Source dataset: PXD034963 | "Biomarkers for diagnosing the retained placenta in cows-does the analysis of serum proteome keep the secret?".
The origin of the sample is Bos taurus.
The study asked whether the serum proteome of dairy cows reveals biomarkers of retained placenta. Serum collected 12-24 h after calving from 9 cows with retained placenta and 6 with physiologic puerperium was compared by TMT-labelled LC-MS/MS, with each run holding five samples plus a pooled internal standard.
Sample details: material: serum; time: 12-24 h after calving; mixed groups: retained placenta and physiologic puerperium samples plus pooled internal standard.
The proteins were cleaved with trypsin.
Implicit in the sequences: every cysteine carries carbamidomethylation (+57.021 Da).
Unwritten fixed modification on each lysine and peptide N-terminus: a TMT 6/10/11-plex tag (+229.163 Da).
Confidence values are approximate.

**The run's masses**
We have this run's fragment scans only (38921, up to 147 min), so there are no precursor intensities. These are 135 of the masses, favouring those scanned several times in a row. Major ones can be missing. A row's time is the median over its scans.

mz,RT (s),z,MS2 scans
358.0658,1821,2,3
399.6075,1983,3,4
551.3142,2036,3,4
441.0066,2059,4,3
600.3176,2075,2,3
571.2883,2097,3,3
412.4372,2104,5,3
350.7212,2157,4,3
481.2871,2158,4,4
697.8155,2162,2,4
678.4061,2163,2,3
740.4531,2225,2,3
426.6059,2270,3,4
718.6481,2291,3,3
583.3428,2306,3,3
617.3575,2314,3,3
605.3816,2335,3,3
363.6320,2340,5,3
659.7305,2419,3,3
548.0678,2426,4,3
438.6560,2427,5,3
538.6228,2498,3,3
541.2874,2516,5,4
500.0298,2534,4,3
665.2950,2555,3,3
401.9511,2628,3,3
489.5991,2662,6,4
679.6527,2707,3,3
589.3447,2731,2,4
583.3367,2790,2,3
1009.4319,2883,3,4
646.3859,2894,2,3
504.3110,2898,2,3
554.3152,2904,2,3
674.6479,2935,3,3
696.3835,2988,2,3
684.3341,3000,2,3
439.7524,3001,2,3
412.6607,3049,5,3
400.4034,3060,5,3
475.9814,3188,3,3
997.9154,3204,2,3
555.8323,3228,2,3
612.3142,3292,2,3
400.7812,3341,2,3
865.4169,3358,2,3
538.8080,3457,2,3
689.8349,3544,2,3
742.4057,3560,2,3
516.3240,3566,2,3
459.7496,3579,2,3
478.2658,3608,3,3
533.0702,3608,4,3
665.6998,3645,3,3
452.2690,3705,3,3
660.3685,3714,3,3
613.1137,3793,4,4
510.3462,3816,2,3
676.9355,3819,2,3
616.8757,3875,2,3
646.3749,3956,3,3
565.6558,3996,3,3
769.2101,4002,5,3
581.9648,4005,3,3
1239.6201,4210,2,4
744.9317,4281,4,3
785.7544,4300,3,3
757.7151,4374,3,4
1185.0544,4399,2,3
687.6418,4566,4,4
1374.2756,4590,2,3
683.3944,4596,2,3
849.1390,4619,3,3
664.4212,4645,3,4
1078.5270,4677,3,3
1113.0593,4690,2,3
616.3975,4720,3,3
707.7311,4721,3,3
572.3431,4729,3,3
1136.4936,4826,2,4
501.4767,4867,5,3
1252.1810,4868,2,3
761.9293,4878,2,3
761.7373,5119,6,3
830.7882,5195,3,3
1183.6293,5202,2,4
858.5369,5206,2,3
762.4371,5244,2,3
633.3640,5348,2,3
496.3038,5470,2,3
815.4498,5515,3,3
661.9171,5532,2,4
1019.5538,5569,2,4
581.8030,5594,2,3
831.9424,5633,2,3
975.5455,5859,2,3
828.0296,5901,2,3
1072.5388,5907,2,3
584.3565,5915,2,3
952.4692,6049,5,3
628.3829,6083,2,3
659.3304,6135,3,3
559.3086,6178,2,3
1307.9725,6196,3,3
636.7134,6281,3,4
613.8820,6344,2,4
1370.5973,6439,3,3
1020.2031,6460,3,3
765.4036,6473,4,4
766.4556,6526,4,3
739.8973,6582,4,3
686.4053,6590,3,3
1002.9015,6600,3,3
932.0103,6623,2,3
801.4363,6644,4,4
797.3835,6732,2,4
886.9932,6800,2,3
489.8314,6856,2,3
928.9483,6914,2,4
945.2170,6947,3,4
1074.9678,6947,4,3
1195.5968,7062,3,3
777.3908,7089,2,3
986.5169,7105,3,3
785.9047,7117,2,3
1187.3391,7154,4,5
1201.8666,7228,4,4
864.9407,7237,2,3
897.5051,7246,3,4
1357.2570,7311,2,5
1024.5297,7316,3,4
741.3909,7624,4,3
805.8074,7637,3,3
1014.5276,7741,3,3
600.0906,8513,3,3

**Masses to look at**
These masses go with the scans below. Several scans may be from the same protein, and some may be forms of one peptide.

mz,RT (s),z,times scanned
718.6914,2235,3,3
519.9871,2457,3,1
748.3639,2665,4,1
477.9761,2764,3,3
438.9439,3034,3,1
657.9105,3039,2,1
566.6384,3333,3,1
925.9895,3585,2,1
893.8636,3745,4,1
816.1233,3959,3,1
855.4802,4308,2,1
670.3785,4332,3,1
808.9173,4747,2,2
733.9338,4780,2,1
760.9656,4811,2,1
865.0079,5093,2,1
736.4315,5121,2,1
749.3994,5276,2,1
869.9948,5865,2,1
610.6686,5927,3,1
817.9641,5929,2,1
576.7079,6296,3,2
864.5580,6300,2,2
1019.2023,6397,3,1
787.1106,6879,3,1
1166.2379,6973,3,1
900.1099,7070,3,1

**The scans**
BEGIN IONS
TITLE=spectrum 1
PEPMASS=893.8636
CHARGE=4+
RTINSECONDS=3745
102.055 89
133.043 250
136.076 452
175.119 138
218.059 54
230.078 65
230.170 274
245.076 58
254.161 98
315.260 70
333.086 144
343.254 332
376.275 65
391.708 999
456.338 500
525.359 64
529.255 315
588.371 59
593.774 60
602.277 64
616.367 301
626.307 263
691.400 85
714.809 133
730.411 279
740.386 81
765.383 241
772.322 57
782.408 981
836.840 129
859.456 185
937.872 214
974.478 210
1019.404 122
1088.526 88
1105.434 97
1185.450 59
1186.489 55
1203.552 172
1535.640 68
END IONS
Peak assignments: 102.055: immonium E | 133.043: immonium C(cam) | 136.076: immonium Y | 175.119: y1 | 218.059: CG internal | 230.078: DN internal | 230.170: tag ion | 245.076: ED internal | 254.161: PR internal | 315.260: a1 | 333.086: DCG internal | 343.254: b1 | 391.708: y6++ | 456.338: b2 | 529.255: y4 | 588.371: a3 | 616.367: b3 | 714.809: y11++ | 730.411: b4 | 765.383: y6-NH3 | 772.322: y12++ | 782.408: y6 | 836.840: y13++ | 859.456: b5 | 937.872: y15++ | 974.478: b6 | 1019.404: y16++ | 1088.526: b7 | 1105.434: y18++ | 1185.450: y19++ | 1203.552: b8 | 1535.640: b11
Best match: LLCNEDNDCGDYSDEDNCEQDPRPPCR [99%]

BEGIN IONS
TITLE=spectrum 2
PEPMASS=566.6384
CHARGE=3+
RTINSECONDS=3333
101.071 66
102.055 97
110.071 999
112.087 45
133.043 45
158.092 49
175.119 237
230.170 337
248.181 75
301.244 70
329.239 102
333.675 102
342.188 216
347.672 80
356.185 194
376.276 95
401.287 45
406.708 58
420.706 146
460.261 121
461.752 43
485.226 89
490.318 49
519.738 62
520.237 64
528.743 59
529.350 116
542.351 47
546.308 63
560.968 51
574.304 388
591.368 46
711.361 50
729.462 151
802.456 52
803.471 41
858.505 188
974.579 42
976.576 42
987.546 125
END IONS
Peak assignments: 101.071: immonium Q | 102.055: immonium E | 110.071: immonium H | 112.087: immonium R-NH3 | 158.092: y1-NH3 | 175.119: y1 | 230.170: tag ion | 347.672: b4-NH3++ | 356.185: b4++ | 401.287: y3 | 420.706: b5++ | 460.261: b2 | 485.226: b6++ | 519.738: b7-H2O++ | 520.237: b7-H2O++ 13C | 528.743: b7++ | 529.350: y4 | 546.308: a3 | 560.968: p-NH3+++ | 574.304: b3 | 711.361: b4 | 729.462: y6 | 858.505: y7 | 987.546: y8
Best match: TENHEESIQILR [99%]

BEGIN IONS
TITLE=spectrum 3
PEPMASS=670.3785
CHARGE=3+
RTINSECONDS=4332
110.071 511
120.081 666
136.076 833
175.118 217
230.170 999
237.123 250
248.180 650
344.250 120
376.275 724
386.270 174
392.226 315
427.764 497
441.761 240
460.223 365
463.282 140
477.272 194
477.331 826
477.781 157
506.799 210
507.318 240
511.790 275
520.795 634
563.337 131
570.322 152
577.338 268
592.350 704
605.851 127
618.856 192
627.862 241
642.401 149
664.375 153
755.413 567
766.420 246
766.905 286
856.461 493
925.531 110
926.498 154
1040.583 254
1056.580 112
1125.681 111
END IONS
Peak assignments: 136.076: immonium Y | 230.170: tag ion | 376.275: y1 | 386.270: b1 | 392.226: b4++ | 441.761: b5++ | 511.790: b7-H2O++ | 520.795: b7++ | 577.338: b8++ | 592.350: y3 | 618.856: b9-H2O++ | 627.862: b9++ | 664.375: p-H2O+++ | 755.413: y4 | 766.420: b4-NH3 | 766.905: b11++ | 856.461: y5 | 1040.583: b7 | 1056.580: y7
Best match: RPWNVASLTYDTK [99%]

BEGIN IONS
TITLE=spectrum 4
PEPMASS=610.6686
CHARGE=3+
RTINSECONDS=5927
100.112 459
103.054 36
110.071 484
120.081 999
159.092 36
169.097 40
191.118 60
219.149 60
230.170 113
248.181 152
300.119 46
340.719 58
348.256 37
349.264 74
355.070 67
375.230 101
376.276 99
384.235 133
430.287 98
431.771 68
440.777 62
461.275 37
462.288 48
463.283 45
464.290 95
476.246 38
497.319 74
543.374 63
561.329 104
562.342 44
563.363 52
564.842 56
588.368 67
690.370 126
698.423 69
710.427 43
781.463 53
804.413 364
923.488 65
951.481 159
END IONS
Peak assignments: 120.081: immonium F | 230.170: tag ion | 376.276: y1 | 430.287: b2 | 561.329: b3 | 562.342: y3 | 690.370: b4 | 804.413: b5 | 923.488: a6 | 951.481: b6
Best match: TVMENFVAFADK [75%]

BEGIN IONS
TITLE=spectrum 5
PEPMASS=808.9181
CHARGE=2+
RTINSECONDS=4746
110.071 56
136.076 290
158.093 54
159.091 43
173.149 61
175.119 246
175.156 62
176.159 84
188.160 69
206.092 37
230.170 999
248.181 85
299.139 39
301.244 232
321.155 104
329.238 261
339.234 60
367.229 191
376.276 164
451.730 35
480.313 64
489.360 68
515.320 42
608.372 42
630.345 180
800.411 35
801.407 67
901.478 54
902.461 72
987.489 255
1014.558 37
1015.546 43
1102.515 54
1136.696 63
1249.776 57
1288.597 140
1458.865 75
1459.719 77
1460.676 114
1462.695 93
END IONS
Peak assignments: 136.076: immonium Y | 158.093: y1-NH3 | 159.091: immonium W | 175.119: y1 | 230.170: tag ion | 301.244: a1 | 321.155: y2-NH3 | 329.238: b1 | 515.320: b2 | 630.345: b3 | 800.411: p-NH3++ | 801.407: b5 | 902.461: b6 | 987.489: y8 | 1015.546: b7 | 1102.515: y9 | 1288.597: y10
Best match: VWDGNTLTYYR [99%]

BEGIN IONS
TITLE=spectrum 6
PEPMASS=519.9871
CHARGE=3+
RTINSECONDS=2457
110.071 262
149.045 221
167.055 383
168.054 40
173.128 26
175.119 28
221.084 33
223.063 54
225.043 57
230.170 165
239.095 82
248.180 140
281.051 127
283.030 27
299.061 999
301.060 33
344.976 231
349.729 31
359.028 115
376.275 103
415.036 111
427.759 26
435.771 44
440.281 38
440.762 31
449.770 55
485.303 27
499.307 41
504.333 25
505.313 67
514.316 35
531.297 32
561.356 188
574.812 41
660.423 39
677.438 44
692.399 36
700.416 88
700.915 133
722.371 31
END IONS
Peak assignments: 230.170: tag ion | 376.275: y1 | 440.281: b2-NH3 | 440.762: b7-H2O++ | 449.770: b7++ | 499.307: b8++ | 504.333: y2 | 514.316: p-NH3+++ | 561.356: y3 | 660.423: y4
Best match: ARPATATVGQK [90%]

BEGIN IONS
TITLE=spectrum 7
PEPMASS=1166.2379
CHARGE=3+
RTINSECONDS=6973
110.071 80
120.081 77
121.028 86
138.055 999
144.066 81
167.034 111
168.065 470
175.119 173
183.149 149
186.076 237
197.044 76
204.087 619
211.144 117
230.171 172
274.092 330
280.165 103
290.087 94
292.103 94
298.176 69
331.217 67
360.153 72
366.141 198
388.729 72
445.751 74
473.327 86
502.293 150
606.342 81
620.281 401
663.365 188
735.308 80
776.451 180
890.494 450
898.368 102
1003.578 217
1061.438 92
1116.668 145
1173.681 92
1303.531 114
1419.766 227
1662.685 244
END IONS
Peak assignments: 120.081: immonium F | 175.119: y1 | 230.171: tag ion | 280.165: PLS-H2O internal | 298.176: PLS internal | 331.217: b1 | 360.153: PFD internal | 606.342: b4 | 620.281: y5 | 663.365: b5 | 735.308: y6 | 776.451: b6 | 890.494: b7 | 898.368: y7 | 1003.578: b8 | 1061.438: y8 | 1116.668: b9 | 1173.681: b10 | 1303.531: y10 | 1662.685: y13
Best match: TAGFGINILGM(ox)DPLSTPFDNQYYN(deam)GLCDR picked at isotope +1 [90%]

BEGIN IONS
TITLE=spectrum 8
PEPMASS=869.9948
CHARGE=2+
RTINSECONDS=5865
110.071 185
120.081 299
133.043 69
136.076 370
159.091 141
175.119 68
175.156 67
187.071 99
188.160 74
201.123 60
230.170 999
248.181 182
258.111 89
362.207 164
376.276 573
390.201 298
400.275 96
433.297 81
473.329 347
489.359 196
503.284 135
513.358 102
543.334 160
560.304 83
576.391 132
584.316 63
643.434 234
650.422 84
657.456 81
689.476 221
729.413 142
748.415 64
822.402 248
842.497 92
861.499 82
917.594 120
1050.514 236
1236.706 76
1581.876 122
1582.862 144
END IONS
Peak assignments: 120.081: immonium F | 133.043: immonium C(cam) | 230.170: tag ion | 362.207: a1 | 376.276: y1 | 390.201: b1 | 489.359: y2 | 503.284: b2 | 560.304: b3 | 576.391: y3 | 689.476: y4 | 822.402: b5 | 917.594: y6 | 1050.514: b7 | 1236.706: y9
Best match: CLGFDLDLSLK [99%]
Apparently also in the isolation window: ALEWLGSIDTGGTTGYNPGLK, charge 3, m/z 870.14; its peaks: 543.334: b3 | 643.434: y4 | 729.413: b4 | 842.497: b5

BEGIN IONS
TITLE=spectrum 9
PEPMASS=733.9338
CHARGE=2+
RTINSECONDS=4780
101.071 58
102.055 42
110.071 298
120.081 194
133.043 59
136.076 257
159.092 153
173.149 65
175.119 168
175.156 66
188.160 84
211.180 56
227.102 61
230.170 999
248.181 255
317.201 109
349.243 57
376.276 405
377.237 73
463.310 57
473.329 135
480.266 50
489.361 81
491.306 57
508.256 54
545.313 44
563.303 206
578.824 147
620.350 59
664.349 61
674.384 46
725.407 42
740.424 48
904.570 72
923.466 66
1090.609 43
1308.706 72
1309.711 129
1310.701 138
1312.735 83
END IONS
Peak assignments: 120.081: immonium F | 230.170: tag ion | 349.243: a1 | 376.276: y1 | 377.237: b1 | 489.361: y2 | 563.303: b3 | 725.407: p-NH3++ | 904.570: y6 | 1090.609: y8
Best match: FADLSNTLK [99%]

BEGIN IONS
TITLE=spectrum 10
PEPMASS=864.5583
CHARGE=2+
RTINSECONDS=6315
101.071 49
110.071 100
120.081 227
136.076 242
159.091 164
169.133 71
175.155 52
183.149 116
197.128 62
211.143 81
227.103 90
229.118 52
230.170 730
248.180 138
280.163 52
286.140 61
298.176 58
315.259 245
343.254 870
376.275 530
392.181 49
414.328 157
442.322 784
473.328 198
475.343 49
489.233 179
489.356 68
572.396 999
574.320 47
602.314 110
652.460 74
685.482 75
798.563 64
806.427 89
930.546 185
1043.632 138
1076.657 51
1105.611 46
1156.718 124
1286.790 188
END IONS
Peak assignments: 136.076: immonium Y | 169.133: VP-CO internal | 183.149: PI-CO internal | 197.128: VP internal | 211.143: PI internal | 229.118: DL internal | 230.170: tag ion | 315.259: a1 | 343.254: b1 | 376.275: y1 | 392.181: IYD internal | 414.328: a2 | 442.322: b2 | 475.343: y2 | 489.233: PIYD internal | 572.396: y3 | 602.314: PIYDL internal | 652.460: b4 | 685.482: y4 | 798.563: y5 | 930.546: b6 | 1043.632: b7 | 1076.657: y7 | 1156.718: b8 | 1286.790: y9
Best match: LVPIYDLIPVK [99%]

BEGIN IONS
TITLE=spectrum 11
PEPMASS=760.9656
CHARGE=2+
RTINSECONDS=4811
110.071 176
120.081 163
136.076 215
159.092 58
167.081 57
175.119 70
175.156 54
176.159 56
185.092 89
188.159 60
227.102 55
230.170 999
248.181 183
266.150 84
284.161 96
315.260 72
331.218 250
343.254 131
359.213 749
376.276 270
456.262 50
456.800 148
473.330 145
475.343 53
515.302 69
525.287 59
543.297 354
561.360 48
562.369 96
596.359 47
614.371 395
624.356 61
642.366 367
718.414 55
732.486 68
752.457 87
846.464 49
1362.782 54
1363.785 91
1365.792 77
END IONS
Peak assignments: 120.081: immonium F | 230.170: tag ion | 315.260: a1 | 343.254: b1 | 376.276: y1 | 475.343: y2 | 562.369: y3 | 718.414: b4 | 732.486: y5 | 752.457: p-NH3++ | 846.464: b6
Best match: LNFNAGLSVK [99%]

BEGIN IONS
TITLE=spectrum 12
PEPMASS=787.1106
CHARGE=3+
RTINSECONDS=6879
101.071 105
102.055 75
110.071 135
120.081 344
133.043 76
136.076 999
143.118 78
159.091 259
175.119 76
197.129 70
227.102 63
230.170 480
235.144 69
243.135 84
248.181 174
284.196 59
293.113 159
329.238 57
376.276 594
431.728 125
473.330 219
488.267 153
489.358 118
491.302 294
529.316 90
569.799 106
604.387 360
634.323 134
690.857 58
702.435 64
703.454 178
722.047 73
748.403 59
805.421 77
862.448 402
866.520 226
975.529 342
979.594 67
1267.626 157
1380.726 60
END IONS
Peak assignments: 102.055: immonium E | 136.076: immonium Y | 230.170: tag ion | 243.135: EL internal | 293.113: YE internal | 376.276: y1 | 491.302: y2 | 604.387: y3 | 703.454: y4 | 748.403: b6 | 805.421: b7 | 862.448: b8 | 866.520: y5 | 975.529: b9 | 979.594: y6 | 1267.626: b11 | 1380.726: b12
Best match: SSSGSLGGLYELIYVLDK [99%]

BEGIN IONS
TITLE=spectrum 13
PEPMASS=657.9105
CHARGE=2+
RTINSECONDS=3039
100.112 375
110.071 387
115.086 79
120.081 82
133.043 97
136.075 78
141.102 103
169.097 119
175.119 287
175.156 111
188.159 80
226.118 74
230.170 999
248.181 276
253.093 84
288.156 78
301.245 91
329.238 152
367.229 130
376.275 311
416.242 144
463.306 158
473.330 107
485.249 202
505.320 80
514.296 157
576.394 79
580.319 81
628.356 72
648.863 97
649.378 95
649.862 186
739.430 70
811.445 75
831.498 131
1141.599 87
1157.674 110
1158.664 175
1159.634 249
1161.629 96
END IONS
Peak assignments: 110.071: immonium H | 230.170: tag ion | 301.245: a1 | 329.238: b1 | 376.275: y1 | 463.306: y2 | 576.394: y3 | 739.430: b5
Best match: VSVSHISK [98%]

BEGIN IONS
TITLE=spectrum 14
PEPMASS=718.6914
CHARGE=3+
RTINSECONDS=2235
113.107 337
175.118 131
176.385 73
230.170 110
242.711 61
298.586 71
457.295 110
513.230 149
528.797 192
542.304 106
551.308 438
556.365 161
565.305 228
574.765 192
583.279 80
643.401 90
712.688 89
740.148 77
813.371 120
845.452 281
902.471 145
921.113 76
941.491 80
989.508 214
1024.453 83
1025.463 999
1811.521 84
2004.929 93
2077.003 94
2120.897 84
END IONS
Peak assignments: -
Best match: no reliable match

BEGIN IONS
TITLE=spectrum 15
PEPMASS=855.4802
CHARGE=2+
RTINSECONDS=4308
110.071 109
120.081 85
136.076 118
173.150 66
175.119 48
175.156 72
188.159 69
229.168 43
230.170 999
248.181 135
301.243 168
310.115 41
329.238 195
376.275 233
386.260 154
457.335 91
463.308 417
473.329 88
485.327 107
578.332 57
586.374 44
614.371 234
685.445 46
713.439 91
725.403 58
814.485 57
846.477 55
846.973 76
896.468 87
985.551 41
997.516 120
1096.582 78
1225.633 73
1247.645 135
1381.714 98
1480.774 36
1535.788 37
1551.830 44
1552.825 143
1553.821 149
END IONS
Peak assignments: 120.081: immonium F | 230.170: tag ion | 301.243: a1 | 329.238: b1 | 376.275: y1 | 386.260: b2 | 457.335: a3 | 463.308: y2 | 485.327: b3 | 578.332: y3 | 586.374: a4 | 614.371: b4 | 685.445: a5 | 713.439: b5 | 725.403: y4 | 814.485: b6 | 846.477: p-H2O++ | 846.973: p-H2O++ 13C | 896.468: y6 | 985.551: b8 | 997.516: y7 | 1096.582: y8 | 1225.633: y9 | 1247.645: b10 | 1381.714: y11
Best match: VGVEVTGNFDSK [99%]

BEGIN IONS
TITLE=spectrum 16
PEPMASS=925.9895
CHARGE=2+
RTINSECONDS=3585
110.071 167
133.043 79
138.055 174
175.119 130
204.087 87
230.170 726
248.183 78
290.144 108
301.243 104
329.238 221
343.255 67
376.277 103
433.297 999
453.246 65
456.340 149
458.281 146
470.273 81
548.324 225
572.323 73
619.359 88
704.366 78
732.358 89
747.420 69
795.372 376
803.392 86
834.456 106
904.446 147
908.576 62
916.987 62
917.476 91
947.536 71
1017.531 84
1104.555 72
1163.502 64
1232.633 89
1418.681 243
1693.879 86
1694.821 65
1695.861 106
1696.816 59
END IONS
Peak assignments: 133.043: immonium C(cam) | 230.170: tag ion | 301.243: a1 | 329.238: b1 | 376.277: y1 | 433.297: y2 | 458.281: b2 | 548.324: y3 | 572.323: b3 | 619.359: y4 | 732.358: b4 | 747.420: y6 | 803.392: b5 | 834.456: y7 | 904.446: b6 | 916.987: p-H2O++ | 917.476: p-NH3++ | 947.536: y8 | 1017.531: b7 | 1104.555: b8 | 1418.681: b12
Best match: VENCATLSGAAN(deam)GK [99%]

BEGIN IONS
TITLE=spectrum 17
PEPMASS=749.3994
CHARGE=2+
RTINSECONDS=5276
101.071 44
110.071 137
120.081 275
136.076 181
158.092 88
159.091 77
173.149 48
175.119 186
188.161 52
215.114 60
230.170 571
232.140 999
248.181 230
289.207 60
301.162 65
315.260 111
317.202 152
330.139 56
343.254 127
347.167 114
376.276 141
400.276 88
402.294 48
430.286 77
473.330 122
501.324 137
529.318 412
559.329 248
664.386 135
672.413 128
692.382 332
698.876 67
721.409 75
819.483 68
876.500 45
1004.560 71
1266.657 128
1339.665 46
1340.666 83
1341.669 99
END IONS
Peak assignments: 101.071: immonium Q | 120.081: immonium F | 158.092: y1-NH3 | 175.119: y1 | 215.114: y2-NH3 | 230.170: tag ion | 232.140: y2 | 289.207: a1 | 317.202: b1 | 330.139: y3-NH3 | 347.167: y3 | 402.294: a2 | 430.286: b2 | 559.329: b3 | 672.413: b4 | 819.483: b5 | 876.500: b6 | 1004.560: b7 | 1266.657: b9
Best match: SIEIFGQFN(deam)GR [99%]

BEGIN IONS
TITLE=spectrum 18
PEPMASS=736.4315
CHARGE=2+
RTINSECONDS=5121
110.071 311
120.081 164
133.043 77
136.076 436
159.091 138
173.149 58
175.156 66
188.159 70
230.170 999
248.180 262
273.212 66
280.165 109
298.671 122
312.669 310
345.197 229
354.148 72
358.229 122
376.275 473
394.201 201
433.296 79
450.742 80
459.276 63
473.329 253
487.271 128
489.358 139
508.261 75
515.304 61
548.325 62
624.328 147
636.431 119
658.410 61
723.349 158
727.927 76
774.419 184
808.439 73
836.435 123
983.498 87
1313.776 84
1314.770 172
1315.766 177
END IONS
Peak assignments: 120.081: immonium F | 136.076: immonium Y | 230.170: tag ion | 345.197: b1 | 376.275: y1 | 489.358: y2 | 508.261: b2 | 636.431: y3 | 723.349: b4 | 808.439: a5 | 836.435: b5 | 983.498: b6
Best match: DYTNIFLK [99%]

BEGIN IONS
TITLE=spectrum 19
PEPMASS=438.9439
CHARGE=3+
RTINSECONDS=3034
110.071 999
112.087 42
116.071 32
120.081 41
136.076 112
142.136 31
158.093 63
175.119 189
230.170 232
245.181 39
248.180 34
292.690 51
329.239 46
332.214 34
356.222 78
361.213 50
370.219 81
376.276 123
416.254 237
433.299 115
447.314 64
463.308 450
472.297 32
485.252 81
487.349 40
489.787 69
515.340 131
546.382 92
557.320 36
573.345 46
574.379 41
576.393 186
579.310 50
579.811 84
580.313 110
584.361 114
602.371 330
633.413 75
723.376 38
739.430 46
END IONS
Same neutral mass as scan 13, at another charge and at about the same time. Shared peaks include that scan's b1, b5, y1, y2 and y3.
Peak assignments: 110.071: immonium H | 230.170: tag ion | 329.239: b1 | 361.213: b5-H2O++ | 370.219: b5++ | 376.276: y1 | 463.308: y2 | 487.349: a3 | 515.340: b3 | 574.379: a4 | 576.393: y3 | 584.361: b4-H2O | 602.371: b4 | 739.430: b5
Best match: VSVSHISK [99%]

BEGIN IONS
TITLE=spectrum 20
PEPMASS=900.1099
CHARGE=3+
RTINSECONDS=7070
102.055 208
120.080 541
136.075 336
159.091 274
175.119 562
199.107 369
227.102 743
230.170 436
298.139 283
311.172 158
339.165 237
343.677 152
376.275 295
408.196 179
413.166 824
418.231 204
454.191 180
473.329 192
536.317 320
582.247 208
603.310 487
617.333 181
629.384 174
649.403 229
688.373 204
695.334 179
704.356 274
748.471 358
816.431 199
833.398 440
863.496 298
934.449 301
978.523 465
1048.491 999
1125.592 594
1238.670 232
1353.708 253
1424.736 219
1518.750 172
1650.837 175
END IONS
Peak assignments: 102.055: immonium E | 120.080: immonium F | 175.119: y1 | 199.107: PE-CO internal | 227.102: PE internal | 230.170: tag ion | 298.139: PEA internal | 413.166: PEAD internal | 418.231: b2 | 536.317: y4 | 603.310: b4 | 649.403: y5 | 704.356: b5 | 748.471: y6 | 833.398: b6 | 863.496: y7 | 934.449: b7 | 978.523: y8 | 1048.491: b8 | 1125.592: y9 | 1238.670: y10 | 1353.708: y11 | 1424.736: y12 | 1650.837: y14
Best match: GMGQTETNPEADLFDDVITFIR [99%]

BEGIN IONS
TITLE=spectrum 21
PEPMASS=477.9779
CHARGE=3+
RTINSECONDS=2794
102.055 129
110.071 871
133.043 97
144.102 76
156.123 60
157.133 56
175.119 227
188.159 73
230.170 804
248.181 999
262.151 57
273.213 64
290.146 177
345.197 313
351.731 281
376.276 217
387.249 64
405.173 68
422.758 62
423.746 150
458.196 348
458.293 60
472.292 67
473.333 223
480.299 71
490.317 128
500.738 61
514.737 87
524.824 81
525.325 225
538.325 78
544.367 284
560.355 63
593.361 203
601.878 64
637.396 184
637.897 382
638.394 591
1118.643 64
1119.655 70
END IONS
Peak assignments: 230.170: tag ion | 351.731: b2++ | 376.276: y1 | 387.249: b3++ | 480.299: b5++ | 560.355: y3
Best match: KDAVSPK [85%]

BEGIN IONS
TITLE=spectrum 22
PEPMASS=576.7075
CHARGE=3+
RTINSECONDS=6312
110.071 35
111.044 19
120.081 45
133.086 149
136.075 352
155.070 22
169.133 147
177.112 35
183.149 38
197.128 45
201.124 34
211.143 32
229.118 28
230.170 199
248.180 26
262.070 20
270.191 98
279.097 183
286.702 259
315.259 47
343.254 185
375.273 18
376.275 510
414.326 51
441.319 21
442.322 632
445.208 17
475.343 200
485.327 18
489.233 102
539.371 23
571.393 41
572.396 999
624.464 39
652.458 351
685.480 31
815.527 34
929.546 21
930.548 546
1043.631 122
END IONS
Same neutral mass as scan 10, in a different charge state and at about the same time. Shared peaks include scan 10's b2, b4, b6, b7, y1, y2, y3 and y4.
Peak assignments: 136.075: immonium Y | 169.133: VP-CO internal | 183.149: PI-CO internal | 197.128: VP internal | 201.124: DL-CO internal | 211.143: PI internal | 229.118: DL internal | 230.170: tag ion | 279.097: YD internal | 286.702: y3++ | 315.259: a1 | 343.254: b1 | 376.275: y1 | 414.326: a2 | 442.322: b2 | 475.343: y2 | 489.233: PIYD internal | 539.371: b3 | 572.396: y3 | 624.464: a4 | 652.458: b4 | 685.480: y4 | 815.527: b5 | 930.548: b6 | 1043.631: b7
Best match: LVPIYDLIPVK [99%]

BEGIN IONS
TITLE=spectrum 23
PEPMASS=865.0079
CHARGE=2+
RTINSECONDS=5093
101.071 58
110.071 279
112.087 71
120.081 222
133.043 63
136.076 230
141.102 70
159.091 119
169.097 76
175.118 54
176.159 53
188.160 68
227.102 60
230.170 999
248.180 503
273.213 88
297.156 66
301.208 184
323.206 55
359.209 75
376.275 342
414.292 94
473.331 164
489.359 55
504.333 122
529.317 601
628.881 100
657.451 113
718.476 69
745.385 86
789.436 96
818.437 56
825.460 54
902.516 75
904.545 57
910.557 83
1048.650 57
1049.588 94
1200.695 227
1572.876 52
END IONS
Peak assignments: 101.071: immonium Q | 159.091: immonium W | 230.170: tag ion | 273.213: a1 | 297.156: PAQ internal | 301.208: b1 | 376.275: y1 | 414.292: b2 | 504.333: y2 | 529.317: b3 | 718.476: y4 | 825.460: b6 | 904.545: y5 | 1200.695: y8
Best match: ALDPAQWTIQK [99%]

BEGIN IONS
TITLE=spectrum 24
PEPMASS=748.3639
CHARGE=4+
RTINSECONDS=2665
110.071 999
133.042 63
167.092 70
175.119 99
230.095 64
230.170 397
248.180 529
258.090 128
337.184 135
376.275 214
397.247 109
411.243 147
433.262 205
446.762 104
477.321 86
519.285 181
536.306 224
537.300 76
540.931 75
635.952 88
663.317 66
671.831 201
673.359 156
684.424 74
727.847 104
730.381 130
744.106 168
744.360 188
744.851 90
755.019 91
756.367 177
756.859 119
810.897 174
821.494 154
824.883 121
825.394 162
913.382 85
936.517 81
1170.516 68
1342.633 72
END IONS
Peak assignments: 110.071: immonium H | 133.042: immonium C(cam) | 230.095: PC-CO internal | 230.170: tag ion | 258.090: PC internal | 337.184: y3++ | 376.275: y1 | 433.262: b3++ | 519.285: b5++ | 536.306: y2 | 635.952: b12+++ | 663.317: y9-NH3++ | 671.831: y9++ | 673.359: y3 | 727.847: b8++ | 730.381: y4 | 744.106: p-NH3++++ | 744.360: p-NH3++++ 13C | 756.367: b9++ | 824.883: b10++ | 1342.633: y9
Best match: YKDGDQCEGHPCLNQGHCK [99%]

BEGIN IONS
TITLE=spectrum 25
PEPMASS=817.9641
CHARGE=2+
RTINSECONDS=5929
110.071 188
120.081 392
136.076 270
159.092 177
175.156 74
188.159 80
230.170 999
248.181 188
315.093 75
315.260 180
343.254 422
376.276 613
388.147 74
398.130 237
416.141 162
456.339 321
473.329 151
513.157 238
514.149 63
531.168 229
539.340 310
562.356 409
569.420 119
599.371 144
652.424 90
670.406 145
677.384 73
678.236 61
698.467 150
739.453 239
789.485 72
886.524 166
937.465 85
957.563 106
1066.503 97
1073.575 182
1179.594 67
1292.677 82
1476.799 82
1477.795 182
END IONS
Peak assignments: 159.092: immonium W | 230.170: tag ion | 315.260: a1 | 343.254: b1 | 376.276: y1 | 456.339: b2 | 562.356: y2 | 569.420: b3 | 677.384: y3 | 698.467: b4 | 937.465: y5 | 1066.503: y6 | 1073.575: b7 | 1179.594: y7 | 1292.677: y8
Best match: LLIEMEDWK [99%]

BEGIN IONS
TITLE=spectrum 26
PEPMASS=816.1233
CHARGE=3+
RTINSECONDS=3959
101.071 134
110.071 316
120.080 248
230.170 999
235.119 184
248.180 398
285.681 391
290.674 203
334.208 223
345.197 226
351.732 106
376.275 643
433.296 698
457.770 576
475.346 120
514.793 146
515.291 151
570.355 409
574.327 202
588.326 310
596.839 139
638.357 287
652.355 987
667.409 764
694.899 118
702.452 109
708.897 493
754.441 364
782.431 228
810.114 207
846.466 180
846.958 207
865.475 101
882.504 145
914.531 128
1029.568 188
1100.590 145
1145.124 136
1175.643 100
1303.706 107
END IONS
Peak assignments: 101.071: immonium Q | 110.071: immonium H | 120.080: immonium F | 230.170: tag ion | 235.119: PH internal | 285.681: y3++ | 334.208: y4++ | 345.197: b1 | 351.732: b2++ | 376.275: y1 | 433.296: y2 | 457.770: b4++ | 514.793: b5++ | 515.291: y7++ | 570.355: y3 | 588.326: b6++ | 652.355: b7++ | 667.409: y4 | 702.452: b2 | 708.897: b8++ | 754.441: y5 | 782.431: b9++ | 810.114: p-NH3+++ | 846.466: b10++ | 865.475: y6-NH3 | 882.504: y6 | 914.531: b4 | 1029.568: y7 | 1175.643: b6 | 1303.706: b7
Best match: DKPDNFQLFQSPHGK picked at isotope +1 [90%]

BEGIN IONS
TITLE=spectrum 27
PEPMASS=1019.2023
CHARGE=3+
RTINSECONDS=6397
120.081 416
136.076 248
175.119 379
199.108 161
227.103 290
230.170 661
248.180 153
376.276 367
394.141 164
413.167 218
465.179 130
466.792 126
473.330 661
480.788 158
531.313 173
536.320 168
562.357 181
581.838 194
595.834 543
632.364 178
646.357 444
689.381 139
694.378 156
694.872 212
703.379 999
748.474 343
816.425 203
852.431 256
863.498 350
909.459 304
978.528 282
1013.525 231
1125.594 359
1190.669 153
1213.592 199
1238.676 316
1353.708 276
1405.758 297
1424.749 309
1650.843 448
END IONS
Compared with scan 20, the neutral mass is about 357.28 Da heavier. The peaks in common include that scan's y6, y7, y8, y9, y10, y11, y12 and y14. Shifted by that mass: that scan's b6 to 1190.669 (b7 here), b8 to 1405.758 (b9 here).
Peak assignments: 120.081: immonium F | 175.119: y1 | 199.108: PE-CO internal | 227.103: PE internal | 230.170: tag ion | 413.167: PEAD internal | 480.788: b5++ | 531.313: b6++ | 536.320: y4 | 595.834: b7++ | 646.357: b8++ | 694.378: b9-H2O++ | 694.872: b9-NH3++ | 703.379: b9++ | 748.474: y6 | 816.425: b11++ | 863.498: y7 | 909.459: b13++ | 978.528: y8 | 1013.525: p-NH3+++ | 1125.594: y9 | 1190.669: b7 | 1238.676: y10 | 1353.708: y11 | 1405.758: b9 | 1424.749: y12 | 1650.843: y14
Best match: KGMGQTETNPEADLFDDVITFIR [99%]

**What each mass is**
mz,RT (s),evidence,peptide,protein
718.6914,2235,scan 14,unassigned,-
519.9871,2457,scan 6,ARPATATVGQK,FGB
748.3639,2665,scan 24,YKDGDQCEGHPCLNQGHCK,F10
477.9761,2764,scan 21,KDAVSPK,CLEC3B
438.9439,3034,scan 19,VSVSHISK,F9
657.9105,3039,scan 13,VSVSHISK,F9
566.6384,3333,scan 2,TENHEESIQILR,C9
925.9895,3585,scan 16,VENCATLSGAAN(deam)GK,CLEC3B
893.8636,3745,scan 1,LLCNEDNDCGDYSDEDNCEQDPRPPCR,C9
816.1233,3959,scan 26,DKPDNFQLFQSPHGK picked at isotope +1,TF
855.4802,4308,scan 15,VGVEVTGNFDSK,C9
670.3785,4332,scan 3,RPWNVASLTYDTK,C9
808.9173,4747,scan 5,VWDGNTLTYYR,C9
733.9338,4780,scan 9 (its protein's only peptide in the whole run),FADLSNTLK,CRISP3 (rests on one peptide)
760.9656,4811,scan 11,LNFNAGLSVK,C9
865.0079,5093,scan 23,ALDPAQWTIQK,"Primary amine oxidase, lung isozyme (O46406) (or a close relative)"
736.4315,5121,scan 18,DYTNIFLK,F9
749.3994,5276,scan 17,SIEIFGQFN(deam)GR,C9
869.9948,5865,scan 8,CLGFDLDLSLK,C9
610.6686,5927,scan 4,TVMENFVAFADK (uncertain),-
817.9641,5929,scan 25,LLIEMEDWK,FGB
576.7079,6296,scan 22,LVPIYDLIPVK,C9
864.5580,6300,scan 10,LVPIYDLIPVK,C9
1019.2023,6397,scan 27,KGMGQTETNPEADLFDDVITFIR,C9
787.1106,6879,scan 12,SSSGSLGGLYELIYVLDK,C9
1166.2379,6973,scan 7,TAGFGINILGM(ox)DPLSTPFDNQYYN(deam)GLCDR picked at isotope +1,C9
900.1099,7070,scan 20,GMGQTETNPEADLFDDVITFIR,C9

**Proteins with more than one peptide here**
- Scans 1, 2, 3, 5, 7, 8, 10, 11, 12, 15, 17, 20, 22 and 27: 13 peptides of Complement component C9 (C9, Q3MHN2). These scans cover residues 64-74, 115-141, 153-205, 212-223, 231-240, 352-369, 385-407, 412-434 and 478-488 of its 548 residues.
- Scans 6 and 25: 2 peptides of Fibrinogen beta chain (FGB, P02676). These scans cover residues 50-60 and 317-325 of its 468 residues.
- Scans 13, 18 and 19: 2 peptides of Coagulation factor IX (F9, P00741). These scans cover residues 181-188 and 341-348 of its 462 residues.
- Scans 16 and 21: 2 peptides of Tetranectin (CLEC3B, Q2KIS7). These scans cover residues 36-42 and 170-183 of its 202 residues.